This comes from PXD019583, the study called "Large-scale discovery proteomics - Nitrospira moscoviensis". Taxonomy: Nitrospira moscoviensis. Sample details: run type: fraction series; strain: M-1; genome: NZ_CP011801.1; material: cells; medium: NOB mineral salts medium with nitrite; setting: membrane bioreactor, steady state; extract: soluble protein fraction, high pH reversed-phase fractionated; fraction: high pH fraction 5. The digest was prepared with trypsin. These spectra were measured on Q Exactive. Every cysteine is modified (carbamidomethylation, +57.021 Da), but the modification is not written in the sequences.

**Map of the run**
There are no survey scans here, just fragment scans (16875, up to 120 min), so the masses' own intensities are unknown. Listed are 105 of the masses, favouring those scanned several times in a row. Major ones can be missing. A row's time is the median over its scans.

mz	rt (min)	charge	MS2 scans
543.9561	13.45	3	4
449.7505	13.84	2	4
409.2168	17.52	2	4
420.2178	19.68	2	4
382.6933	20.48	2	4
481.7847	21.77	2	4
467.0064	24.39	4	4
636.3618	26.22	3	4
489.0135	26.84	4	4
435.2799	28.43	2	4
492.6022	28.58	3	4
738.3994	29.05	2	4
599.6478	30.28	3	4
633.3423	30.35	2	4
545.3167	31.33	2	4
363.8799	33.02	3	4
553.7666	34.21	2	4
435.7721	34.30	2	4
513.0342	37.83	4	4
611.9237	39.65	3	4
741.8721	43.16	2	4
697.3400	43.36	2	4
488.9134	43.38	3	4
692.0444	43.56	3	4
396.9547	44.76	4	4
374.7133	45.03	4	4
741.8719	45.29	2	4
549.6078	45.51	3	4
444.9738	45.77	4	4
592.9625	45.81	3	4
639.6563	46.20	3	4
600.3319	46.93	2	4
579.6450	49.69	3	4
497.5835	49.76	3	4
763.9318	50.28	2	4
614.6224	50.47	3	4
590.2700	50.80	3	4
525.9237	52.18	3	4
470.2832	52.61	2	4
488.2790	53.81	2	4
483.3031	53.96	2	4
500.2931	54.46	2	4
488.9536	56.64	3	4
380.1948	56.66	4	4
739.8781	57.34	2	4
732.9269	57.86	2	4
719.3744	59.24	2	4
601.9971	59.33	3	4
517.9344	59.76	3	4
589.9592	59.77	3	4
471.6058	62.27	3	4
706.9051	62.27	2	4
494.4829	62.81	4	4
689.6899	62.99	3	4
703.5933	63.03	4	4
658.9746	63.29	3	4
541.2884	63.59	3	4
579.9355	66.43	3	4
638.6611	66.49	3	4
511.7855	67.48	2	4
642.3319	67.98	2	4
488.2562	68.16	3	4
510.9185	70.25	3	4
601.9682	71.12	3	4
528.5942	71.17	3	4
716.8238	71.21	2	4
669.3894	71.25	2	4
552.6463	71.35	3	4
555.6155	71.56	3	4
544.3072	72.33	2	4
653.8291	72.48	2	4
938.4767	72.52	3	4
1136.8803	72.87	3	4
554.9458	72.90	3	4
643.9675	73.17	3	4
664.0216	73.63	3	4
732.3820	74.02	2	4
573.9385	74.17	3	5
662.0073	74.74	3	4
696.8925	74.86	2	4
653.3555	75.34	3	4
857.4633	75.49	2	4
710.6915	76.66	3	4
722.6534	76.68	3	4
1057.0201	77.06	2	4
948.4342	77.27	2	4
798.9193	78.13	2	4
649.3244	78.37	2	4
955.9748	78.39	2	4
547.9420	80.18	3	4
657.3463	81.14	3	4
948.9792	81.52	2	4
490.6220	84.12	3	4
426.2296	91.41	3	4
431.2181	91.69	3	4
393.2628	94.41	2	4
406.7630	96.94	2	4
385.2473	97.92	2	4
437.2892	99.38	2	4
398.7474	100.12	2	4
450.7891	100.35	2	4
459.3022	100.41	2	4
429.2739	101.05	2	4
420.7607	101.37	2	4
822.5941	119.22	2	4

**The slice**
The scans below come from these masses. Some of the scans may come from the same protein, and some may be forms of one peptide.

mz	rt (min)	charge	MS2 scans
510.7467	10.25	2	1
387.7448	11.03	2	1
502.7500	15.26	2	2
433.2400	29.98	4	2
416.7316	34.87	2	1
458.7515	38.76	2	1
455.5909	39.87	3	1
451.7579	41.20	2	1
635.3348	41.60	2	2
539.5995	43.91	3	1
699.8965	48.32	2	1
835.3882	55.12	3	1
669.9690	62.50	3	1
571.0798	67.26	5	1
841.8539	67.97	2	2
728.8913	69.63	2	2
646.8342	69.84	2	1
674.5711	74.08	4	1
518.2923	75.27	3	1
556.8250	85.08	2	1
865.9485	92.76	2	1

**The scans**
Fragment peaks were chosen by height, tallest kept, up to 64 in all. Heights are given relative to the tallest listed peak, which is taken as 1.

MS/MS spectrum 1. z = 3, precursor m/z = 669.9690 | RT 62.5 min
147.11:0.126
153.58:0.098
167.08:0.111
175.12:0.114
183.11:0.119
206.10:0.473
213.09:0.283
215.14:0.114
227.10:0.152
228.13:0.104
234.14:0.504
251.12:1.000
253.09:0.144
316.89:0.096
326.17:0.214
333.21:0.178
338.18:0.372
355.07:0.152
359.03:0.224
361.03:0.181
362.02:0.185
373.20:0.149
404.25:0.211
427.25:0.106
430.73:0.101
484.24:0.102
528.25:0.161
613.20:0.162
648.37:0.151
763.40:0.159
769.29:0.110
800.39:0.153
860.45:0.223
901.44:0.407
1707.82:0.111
Hits:
1. MFACEHDGVTPDLMAVSK (prob. 90%)
Peak annotations:
  251.12 a2
  234.14 y2
  860.45 y8
  326.17 internal PDL
  404.25 y4
  333.21 y3
  763.40 y7
  648.37 y6
  147.11 y1
  430.73 y8++

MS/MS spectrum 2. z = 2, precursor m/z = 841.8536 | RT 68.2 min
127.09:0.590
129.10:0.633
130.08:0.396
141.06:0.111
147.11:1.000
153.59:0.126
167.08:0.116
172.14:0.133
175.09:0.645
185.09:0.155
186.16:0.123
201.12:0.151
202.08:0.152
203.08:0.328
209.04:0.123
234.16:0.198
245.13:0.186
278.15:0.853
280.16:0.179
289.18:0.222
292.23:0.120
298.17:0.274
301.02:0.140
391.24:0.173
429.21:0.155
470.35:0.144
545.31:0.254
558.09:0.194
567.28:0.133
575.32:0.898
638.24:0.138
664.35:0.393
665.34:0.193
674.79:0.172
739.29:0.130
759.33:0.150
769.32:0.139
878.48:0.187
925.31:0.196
Hits: no reliable match

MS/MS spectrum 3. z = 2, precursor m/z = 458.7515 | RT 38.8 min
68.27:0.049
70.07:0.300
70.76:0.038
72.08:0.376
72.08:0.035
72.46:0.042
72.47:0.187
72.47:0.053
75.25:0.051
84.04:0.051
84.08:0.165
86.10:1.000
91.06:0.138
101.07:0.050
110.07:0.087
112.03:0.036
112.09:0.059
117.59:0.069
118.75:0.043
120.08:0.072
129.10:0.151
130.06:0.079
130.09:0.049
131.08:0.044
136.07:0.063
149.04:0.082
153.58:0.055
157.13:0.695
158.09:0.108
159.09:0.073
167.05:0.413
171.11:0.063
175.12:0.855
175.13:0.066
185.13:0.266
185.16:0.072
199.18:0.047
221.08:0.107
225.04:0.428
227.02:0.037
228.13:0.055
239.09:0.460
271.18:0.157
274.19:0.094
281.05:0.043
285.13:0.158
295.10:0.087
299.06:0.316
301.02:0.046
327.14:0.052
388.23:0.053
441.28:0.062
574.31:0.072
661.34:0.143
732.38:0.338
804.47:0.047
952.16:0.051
Hits:
1. ALASWNVR (prob. 99%)
Peak annotations:
  86.10 Imm-L/I
  175.12 y1
  157.13 a2
  72.08 Imm-V
  732.38 y6
  185.13 b2
  661.34 y5
  158.09 y1-NH3
  274.19 y2
  159.09 Imm-W
  112.09 Imm-R-NH3
  388.23 y3

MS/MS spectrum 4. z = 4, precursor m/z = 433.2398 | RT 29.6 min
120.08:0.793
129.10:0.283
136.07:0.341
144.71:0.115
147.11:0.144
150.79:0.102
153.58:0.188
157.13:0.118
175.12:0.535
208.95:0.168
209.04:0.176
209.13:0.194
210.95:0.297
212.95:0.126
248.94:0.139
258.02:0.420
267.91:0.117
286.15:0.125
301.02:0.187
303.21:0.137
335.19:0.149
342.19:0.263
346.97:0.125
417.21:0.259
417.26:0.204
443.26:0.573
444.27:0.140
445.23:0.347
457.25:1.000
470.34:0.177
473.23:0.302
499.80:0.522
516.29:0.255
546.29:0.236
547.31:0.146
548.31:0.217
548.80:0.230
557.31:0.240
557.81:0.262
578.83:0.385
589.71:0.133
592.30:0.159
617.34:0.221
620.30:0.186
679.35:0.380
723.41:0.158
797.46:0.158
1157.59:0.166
Hits:
1. REGGLRPFISAENKR (prob. 99%)
Peak annotations:
  457.25 b8++
  120.08 Imm-F
  175.12 y1
  557.81 b10++ M+1
  557.31 b10++
  546.29 y4
  548.80 b10-NH3++
  617.34 y5
  548.31 b10-H2O++
  417.26 y3
  209.13 y3++
  335.19 b6++
  303.21 y2
  286.15 b2
Likely also present: RANMFYVNQR [z=3] - b3 342.19, b4 473.23, y4 516.29, b5 620.30, y5 679.35

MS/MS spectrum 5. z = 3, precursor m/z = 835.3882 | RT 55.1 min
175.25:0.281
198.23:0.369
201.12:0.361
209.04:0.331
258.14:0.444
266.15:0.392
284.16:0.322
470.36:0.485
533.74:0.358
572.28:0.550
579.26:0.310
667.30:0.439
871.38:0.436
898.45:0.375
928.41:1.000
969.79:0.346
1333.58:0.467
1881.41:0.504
Hits:
1. GVTVTVFHDTNPGNHGPSDSFYR (prob. 60%)
2. anything else (prob. 40%)
Peak annotations:
  928.41 y8
  572.28 y4
  1333.58 y12
  258.14 b3
  667.30 y12++
  871.38 y7
  201.12 internal VT

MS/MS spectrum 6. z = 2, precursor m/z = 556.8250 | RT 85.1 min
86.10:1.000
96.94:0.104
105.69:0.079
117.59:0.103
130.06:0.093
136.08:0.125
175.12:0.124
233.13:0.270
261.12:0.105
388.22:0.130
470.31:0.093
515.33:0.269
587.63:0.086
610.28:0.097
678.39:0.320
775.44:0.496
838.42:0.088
Hits:
1. [Gln->pyro-Glu]-QIIPYQIVR (prob. 99%)
Peak annotations:
  86.10 Imm-L/I
  775.44 y6
  678.39 y5
  233.13 internal PY-CO
  515.33 y4
  388.22 y6++
  136.08 Imm-Y
  175.12 y1
  261.12 internal PY

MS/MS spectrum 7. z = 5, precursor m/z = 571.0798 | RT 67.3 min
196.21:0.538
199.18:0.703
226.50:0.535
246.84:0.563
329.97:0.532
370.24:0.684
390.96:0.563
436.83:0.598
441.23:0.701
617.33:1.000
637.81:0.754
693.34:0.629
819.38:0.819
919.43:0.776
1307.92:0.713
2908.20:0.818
Hits:
1. M[Oxidation]KELVPADLEAYAETHSMSESAIRR with an M+1 precursor (prob. 60%)
2. anything else (prob. 40%)
Peak annotations:
  617.33 b5
  819.38 y14++
  919.43 y16++
  637.81 y11++
  693.34 y12-H2O++

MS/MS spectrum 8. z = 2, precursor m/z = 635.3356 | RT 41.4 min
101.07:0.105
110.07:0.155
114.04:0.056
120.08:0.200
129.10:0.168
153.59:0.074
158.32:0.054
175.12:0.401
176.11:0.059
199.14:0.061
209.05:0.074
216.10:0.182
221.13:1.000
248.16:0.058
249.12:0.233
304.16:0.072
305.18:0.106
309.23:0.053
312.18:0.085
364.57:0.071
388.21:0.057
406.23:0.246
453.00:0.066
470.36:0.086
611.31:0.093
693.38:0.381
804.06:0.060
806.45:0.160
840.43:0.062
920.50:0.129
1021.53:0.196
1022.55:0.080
Hits:
1. TFTNISTVTGTK (prob. 99%)
Peak annotations:
  221.13 a2
  693.38 y7
  406.23 y4
  249.12 b2
  120.08 Imm-F
  1021.53 y10
  216.10 internal TN
  129.10 y1-H2O
  806.45 y8
  920.50 y9
  305.18 y3
  248.16 y2
  388.21 y4-H2O

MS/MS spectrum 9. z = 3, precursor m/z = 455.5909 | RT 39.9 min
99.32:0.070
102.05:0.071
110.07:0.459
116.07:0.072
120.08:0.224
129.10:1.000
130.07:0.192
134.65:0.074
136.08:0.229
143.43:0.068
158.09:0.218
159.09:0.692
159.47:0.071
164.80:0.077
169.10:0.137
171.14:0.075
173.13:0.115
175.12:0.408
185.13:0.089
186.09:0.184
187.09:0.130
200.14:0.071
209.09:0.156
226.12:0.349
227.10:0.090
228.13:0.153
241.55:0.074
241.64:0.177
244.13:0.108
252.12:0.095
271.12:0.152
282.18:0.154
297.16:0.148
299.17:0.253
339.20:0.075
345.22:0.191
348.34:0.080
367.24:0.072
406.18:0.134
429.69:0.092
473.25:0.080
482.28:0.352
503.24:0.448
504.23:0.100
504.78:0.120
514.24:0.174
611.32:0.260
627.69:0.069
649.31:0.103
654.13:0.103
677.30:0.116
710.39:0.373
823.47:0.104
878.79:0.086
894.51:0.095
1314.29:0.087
Hits:
1. DKINALVEHGLR (prob. 98%)
Peak annotations:
  110.07 Imm-H
  175.12 y1
  710.39 y6
  482.28 y4
  226.12 b2-H2O
  611.32 y5
  299.17 internal INA
  158.09 y1-NH3
  345.22 y3
  241.64 y4++
  297.16 y5-H2O++
  504.78 y9++
  244.13 b2
  823.47 y7
  894.51 y8
  227.10 b2-NH3
  339.20 b3-H2O
  102.05 Imm-E

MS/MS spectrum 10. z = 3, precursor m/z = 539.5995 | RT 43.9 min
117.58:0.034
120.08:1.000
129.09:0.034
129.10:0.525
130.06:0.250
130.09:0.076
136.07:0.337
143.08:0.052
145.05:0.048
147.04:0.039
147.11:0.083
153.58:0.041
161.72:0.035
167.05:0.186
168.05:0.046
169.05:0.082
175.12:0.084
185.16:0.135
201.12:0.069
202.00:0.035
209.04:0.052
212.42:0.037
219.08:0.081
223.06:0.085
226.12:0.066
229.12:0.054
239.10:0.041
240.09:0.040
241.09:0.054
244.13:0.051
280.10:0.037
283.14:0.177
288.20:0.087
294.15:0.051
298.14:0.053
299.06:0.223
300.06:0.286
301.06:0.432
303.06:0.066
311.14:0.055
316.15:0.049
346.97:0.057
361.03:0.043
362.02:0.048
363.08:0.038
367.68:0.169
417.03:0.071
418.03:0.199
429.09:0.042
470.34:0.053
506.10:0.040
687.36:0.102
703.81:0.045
Hits: no peptide assigned

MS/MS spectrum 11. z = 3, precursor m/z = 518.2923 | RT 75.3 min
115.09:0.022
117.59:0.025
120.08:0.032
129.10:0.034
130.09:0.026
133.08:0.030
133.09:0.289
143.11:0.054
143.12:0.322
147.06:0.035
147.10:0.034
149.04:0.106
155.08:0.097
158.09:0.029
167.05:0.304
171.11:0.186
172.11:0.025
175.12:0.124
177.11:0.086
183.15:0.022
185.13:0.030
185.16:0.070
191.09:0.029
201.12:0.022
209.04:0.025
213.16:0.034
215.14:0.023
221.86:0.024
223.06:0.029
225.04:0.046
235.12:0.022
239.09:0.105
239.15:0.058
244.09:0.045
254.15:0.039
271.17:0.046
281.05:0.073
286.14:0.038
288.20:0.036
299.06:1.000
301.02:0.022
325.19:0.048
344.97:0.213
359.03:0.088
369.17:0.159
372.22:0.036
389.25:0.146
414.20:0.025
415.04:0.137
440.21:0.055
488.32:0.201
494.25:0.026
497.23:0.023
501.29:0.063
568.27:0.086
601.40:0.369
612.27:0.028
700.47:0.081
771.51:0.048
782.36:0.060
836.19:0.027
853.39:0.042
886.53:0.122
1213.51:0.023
Hits:
1. AVAGDPGVDAVLVTIR (prob. 99%)
Peak annotations:
  601.40 y5
  143.12 a2
  488.32 y4
  171.11 b2
  369.17 internal DPGV
  389.25 y3
  175.12 y1
  886.53 y8
  568.27 b7
  700.47 y6
  782.36 b9
  440.21 internal PGVDA
  771.51 y7
  271.17 y2-NH3
  244.09 internal AGD
  853.39 b10
  254.15 internal PGV
  286.14 internal VDA
  288.20 y2
  372.22 y3-NH3
  158.09 y1-NH3
  414.20 b5

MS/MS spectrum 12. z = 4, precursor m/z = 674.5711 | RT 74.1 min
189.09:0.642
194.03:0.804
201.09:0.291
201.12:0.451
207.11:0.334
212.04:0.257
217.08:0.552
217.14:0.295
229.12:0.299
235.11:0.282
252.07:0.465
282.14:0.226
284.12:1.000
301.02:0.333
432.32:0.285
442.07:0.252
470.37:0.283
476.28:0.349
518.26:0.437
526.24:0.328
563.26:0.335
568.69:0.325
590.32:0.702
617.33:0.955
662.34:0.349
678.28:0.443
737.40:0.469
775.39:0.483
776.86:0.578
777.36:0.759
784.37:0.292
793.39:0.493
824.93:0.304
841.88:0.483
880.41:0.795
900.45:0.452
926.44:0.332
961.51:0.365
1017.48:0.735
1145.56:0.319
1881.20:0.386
Hits:
1. M[Oxidation]KELVPADLEAYAETHSMSESAIR with an M+1 precursor (prob. 90%)
Peak annotations:
  284.12 internal PAD
  617.33 b5
  880.41 y8
  777.36 y14++ M+1
  1017.48 y9
  776.86 y14++
  793.39 y7
  900.45 b8
  518.26 b4
  662.34 y6
  1145.56 y21++

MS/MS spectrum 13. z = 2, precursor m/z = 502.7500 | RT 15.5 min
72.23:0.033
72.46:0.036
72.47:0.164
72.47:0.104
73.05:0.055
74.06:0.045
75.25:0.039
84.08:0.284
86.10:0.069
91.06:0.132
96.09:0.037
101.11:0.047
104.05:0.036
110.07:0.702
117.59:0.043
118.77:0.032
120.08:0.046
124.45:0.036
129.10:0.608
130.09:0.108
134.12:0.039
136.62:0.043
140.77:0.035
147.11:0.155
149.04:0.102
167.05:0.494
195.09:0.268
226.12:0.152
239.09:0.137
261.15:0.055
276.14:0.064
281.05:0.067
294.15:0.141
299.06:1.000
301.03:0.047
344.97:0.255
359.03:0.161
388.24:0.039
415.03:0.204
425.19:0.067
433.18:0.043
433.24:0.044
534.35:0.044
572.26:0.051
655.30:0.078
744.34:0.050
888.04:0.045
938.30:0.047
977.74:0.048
Hits:
1. HGVMFTANK (prob. 99%)
Peak annotations:
  110.07 Imm-H
  129.10 y1-H2O
  84.08 Imm-K-NH3
  195.09 b2
  147.11 y1
  294.15 b3
  130.09 y1-NH3
  655.30 b6-H2O
  425.19 b4
  276.14 b3-H2O
  261.15 y2
  572.26 b5
  744.34 b7
  101.11 Imm-K
  120.08 Imm-F
  74.06 Imm-T
  433.24 y4
  104.05 Imm-M

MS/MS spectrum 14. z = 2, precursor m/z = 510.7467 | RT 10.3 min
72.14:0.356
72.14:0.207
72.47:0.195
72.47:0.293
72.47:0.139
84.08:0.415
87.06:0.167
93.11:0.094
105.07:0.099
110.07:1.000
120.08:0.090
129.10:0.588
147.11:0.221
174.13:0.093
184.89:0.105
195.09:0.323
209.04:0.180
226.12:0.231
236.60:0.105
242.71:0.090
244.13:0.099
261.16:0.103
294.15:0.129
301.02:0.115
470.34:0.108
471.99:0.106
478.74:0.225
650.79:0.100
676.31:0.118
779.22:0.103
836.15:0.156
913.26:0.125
Relative to scan 13, the neutral mass is about 15.99 Da heavier. Recurring here: that scan's b2, b3, y1 and y2.
Hits:
1. HGVM[Oxidation]FTANK (prob. 99%)
Peak annotations:
  110.07 Imm-H
  129.10 y1-H2O
  84.08 Imm-K-NH3
  195.09 b2
  147.11 y1
  87.06 Imm-N
  294.15 b3
  261.16 y2
  244.13 y2-NH3
  120.08 Imm-F

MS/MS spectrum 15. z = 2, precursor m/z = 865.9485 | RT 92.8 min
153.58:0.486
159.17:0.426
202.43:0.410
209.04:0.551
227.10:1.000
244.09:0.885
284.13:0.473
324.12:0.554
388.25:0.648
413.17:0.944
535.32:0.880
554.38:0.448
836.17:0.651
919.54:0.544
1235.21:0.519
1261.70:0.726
Hits:
1. QDPEGEAGVISIFLQK (prob. 90%)
Peak annotations:
  413.17 internal PEGE
  244.09 b2
  535.32 y4
  1261.70 y12
  388.25 y3
  324.12 b3-NH3
  284.13 internal PEG

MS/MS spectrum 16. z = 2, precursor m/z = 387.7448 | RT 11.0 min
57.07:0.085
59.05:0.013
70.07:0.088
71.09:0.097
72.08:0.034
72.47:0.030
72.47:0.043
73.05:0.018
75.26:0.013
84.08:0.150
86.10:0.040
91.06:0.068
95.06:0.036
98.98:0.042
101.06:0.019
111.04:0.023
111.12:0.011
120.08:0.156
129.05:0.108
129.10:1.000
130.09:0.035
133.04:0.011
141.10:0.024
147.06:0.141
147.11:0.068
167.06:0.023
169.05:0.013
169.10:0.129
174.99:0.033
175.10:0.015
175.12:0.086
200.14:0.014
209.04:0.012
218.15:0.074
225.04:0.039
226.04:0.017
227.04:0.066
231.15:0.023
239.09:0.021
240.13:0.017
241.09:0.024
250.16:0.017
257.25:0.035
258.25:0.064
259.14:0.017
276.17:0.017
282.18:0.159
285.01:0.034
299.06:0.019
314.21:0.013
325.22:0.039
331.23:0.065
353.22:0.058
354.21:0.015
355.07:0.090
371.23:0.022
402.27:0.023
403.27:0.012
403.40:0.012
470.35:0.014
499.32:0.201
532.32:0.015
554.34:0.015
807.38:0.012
Hits:
1. FKPALAK (prob. 99%)
Peak annotations:
  129.10 y1-H2O
  499.32 y5
  282.18 internal PAL
  120.08 Imm-F
  84.08 Imm-K-NH3
  70.07 Imm-P
  218.15 y2
  147.11 y1
  331.23 y3
  353.22 internal PALA
  86.10 Imm-L/I
  130.09 y1-NH3
  402.27 y4
  259.14 b2-NH3
  276.17 b2
  250.16 y5++
  200.14 y2-H2O
  314.21 y6++

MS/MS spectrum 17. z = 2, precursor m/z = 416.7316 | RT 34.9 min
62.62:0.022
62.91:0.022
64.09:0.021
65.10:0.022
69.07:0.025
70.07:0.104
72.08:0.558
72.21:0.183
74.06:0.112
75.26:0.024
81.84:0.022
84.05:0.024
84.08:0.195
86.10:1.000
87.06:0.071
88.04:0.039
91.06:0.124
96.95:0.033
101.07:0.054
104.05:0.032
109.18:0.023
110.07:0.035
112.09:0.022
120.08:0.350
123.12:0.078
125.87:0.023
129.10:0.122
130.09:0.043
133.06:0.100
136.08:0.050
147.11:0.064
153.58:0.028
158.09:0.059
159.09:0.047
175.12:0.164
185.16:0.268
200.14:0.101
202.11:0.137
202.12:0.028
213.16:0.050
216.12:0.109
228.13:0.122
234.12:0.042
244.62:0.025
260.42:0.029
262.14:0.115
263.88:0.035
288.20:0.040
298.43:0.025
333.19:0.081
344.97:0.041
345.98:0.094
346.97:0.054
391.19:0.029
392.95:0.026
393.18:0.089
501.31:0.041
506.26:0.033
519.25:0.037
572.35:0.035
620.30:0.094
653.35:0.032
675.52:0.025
Hits:
1. VLNLMDK (prob. 98%)
Peak annotations:
  86.10 Imm-L/I
  72.08 Imm-V
  185.16 a2
  84.08 Imm-K-NH3
  228.13 internal LN
  129.10 y1-H2O
  262.14 y2
  200.14 internal LN-CO
  393.18 y3
  87.06 Imm-N
  147.11 y1
  213.16 b2
  130.09 y1-NH3
  88.04 Imm-D
  506.26 y4
  104.05 Imm-M

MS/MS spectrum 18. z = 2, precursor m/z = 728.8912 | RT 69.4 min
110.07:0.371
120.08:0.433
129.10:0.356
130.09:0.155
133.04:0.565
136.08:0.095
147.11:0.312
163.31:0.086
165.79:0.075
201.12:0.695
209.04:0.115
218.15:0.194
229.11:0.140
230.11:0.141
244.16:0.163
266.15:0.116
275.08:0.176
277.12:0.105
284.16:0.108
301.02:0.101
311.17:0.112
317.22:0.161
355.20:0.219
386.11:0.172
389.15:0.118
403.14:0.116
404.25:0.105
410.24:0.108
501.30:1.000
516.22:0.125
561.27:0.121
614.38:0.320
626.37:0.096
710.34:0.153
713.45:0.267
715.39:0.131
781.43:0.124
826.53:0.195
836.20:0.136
Hits:
1. DICNQLVLPSVAK (prob. 99%)
Peak annotations:
  501.30 y5
  201.12 a2
  133.04 Imm-C(cam)
  129.10 y1-H2O
  614.38 y6
  147.11 y1
  713.45 y7
  355.20 internal PSVA
  826.53 y8
  218.15 y2
  275.08 internal CN
  317.22 y3
  130.09 y1-NH3
  229.11 b2
  516.22 internal ICNQ
  389.15 b3
  266.15 internal PSV-H2O
  403.14 internal CNQ
  284.16 internal PSV
  404.25 y4

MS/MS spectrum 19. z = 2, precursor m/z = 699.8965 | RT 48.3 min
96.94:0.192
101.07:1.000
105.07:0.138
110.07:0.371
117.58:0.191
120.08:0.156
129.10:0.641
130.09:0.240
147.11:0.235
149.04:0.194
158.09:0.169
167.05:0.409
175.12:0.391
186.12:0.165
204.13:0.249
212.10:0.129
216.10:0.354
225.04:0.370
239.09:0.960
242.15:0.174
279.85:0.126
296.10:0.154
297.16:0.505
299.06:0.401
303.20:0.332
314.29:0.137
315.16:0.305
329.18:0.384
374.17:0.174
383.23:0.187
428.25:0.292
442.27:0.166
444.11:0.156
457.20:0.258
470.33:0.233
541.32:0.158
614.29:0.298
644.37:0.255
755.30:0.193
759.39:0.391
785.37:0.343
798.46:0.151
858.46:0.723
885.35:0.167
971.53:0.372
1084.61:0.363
Hits:
1. VSQLLVDQNVGVK (prob. 98%)
Peak annotations:
  101.07 Imm-Q
  858.46 y8
  129.10 y1-H2O
  297.16 b3-H2O
  759.39 y7
  329.18 internal SQL
  971.53 y9
  1084.61 y10
  303.20 y3
  315.16 b3
  428.25 b4
  457.20 internal VDQN
  644.37 y6
  130.09 y1-NH3
  147.11 y1
  442.27 internal SQLL
  541.32 b5

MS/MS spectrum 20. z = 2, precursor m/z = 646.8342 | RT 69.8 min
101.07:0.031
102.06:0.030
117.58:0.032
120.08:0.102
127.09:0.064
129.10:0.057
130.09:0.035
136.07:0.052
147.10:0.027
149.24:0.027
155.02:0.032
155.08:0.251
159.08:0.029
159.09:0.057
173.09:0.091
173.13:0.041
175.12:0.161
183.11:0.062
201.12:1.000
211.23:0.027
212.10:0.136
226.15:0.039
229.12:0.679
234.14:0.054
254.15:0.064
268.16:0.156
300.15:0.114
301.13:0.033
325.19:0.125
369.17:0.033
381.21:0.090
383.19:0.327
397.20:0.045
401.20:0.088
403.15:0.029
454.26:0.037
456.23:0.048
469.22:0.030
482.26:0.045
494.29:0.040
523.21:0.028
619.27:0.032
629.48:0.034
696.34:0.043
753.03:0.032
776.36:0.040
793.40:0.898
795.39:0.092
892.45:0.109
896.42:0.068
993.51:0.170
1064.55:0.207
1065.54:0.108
Hits:
1. DIATVPNLMYR (prob. 99%)
Peak annotations:
  201.12 a2
  793.40 y6
  229.12 b2
  383.19 b4-H2O
  155.08 internal AT-H2O
  1064.55 y9
  993.51 y8
  175.12 y1
  212.10 internal PN
  325.19 internal PNL
  300.15 b3
  892.45 y7
  173.09 internal AT
  401.20 b4
  136.07 Imm-Y
  456.23 internal PNLM
  482.26 b5-H2O
  397.20 y6++
  696.34 y5
  776.36 y6-NH3
  469.22 y3

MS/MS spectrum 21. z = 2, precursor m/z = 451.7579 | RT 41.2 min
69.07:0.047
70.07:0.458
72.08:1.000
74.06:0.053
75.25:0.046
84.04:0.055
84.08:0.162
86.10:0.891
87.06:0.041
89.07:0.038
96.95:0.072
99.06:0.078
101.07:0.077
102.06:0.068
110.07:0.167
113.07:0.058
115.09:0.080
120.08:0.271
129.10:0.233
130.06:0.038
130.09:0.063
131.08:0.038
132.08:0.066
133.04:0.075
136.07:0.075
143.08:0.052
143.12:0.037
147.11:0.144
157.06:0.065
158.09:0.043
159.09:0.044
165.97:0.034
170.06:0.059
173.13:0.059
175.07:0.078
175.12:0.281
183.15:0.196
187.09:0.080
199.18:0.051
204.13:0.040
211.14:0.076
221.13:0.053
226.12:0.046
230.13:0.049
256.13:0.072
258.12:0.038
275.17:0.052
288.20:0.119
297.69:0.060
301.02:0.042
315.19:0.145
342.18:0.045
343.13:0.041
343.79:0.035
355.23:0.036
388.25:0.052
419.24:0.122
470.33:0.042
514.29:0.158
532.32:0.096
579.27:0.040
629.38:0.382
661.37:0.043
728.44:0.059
Hits:
1. SSVPIMLR (prob. 99%)
Peak annotations:
  72.08 Imm-V
  86.10 Imm-L/I
  70.07 Imm-P
  629.38 y5
  175.12 y1
  183.15 internal PI-CO
  315.19 y5++
  419.24 y3
  288.20 y2
  532.32 y4
  175.07 b2
  211.14 internal PI
  256.13 b3-H2O
  157.06 b2-H2O
  728.44 y6
  342.18 internal PIM
  158.09 y1-NH3

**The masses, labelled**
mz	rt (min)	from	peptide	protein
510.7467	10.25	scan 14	HGVM[Oxidation]FTANK	Putative octaheme cytochrome c (A0A0K2GA08)
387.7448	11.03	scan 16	FKPALAK	Farnesyl-diphosphate farnesyltransferase (A0A0K2G9E9)
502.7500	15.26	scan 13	HGVMFTANK	Putative octaheme cytochrome c (A0A0K2GA08)
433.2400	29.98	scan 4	REGGLRPFISAENKR	Putative octaheme cytochrome c (A0A0K2GA08)
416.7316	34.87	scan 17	VLNLMDK	Radical SAM core domain-containing protein (A0A0K2GBA0)
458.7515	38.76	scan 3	ALASWNVR	Farnesyl-diphosphate farnesyltransferase (A0A0K2G9E9)
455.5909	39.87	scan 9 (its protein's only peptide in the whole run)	DKINALVEHGLR	PqiB family protein (A0A0K2GJE9) (rests on one peptide)
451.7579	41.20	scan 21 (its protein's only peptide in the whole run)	SSVPIMLR	RND-type efflux transporter, transmembrane pump (A0A0K2GHC6) (rests on one peptide)
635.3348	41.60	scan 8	TFTNISTVTGTK	Uncharacterized protein (A0A0K2GC11)
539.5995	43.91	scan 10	unlabelled	-
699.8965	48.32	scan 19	VSQLLVDQNVGVK	Radical SAM core domain-containing protein (A0A0K2GBA0)
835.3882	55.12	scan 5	GVTVTVFHDTNPGNHGPSDSFYR (uncertain)	Uncharacterized protein (A0A0K2GC11), if the peptide is right
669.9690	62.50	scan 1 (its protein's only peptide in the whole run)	MFACEHDGVTPDLMAVSK	bioA (rests on one peptide)
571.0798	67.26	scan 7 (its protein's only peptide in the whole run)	M[Oxidation]KELVPADLEAYAETHSMSESAIRR with an M+1 precursor (uncertain)	mdmC, if the peptide is right (rests on one peptide)
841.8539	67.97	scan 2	unlabelled	-
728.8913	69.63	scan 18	DICNQLVLPSVAK	Radical SAM core domain-containing protein (A0A0K2GBA0)
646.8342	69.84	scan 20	DIATVPNLMYR	Radical SAM core domain-containing protein (A0A0K2GBA0)
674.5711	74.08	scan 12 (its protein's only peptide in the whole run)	M[Oxidation]KELVPADLEAYAETHSMSESAIR with an M+1 precursor	mdmC (rests on one peptide)
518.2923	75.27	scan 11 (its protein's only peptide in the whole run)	AVAGDPGVDAVLVTIR	mdmC (rests on one peptide)
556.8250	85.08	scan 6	[Gln->pyro-Glu]-QIIPYQIVR	Uncharacterized protein (A0A0K2GC11)
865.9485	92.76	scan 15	QDPEGEAGVISIFLQK	Putative UDP-glucose 4-epimerase (A0A0K2GHX0)

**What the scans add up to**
- Scans 3 and 16: 2 peptides of Farnesyl-diphosphate farnesyltransferase (NITMOv2_1134, A0A0K2G9E9). These scans cover residues 189-196 and 253-259 of its 352 residues.
- Scans 4, 13 and 14: 2 peptides of Putative octaheme cytochrome c (NITMOv2_1281, A0A0K2GA08). These scans cover residues 53-67 and 249-257 of its 474 residues.
- Scans 6 and 8: 2 peptides of Uncharacterized protein (NITMOv2_2068, A0A0K2GC11). These scans cover residues 69-80 and 126-134 of its 297 residues. Scan 5 may belong here too.
- Scans 11 and 12: 2 peptides of O-methyltransferase MdmC (mdmC, A0A0K2G8R7). These scans cover residues 1-24 and 189-204 of its 213 residues. Scan 7 may belong here too.
- Scans 17, 18, 19 and 20: 4 peptides of Radical SAM core domain-containing protein (NITMOv2_1729, A0A0K2GBA0). These scans cover residues 198-210, 294-304, 409-421 and 460-466 of its 650 residues.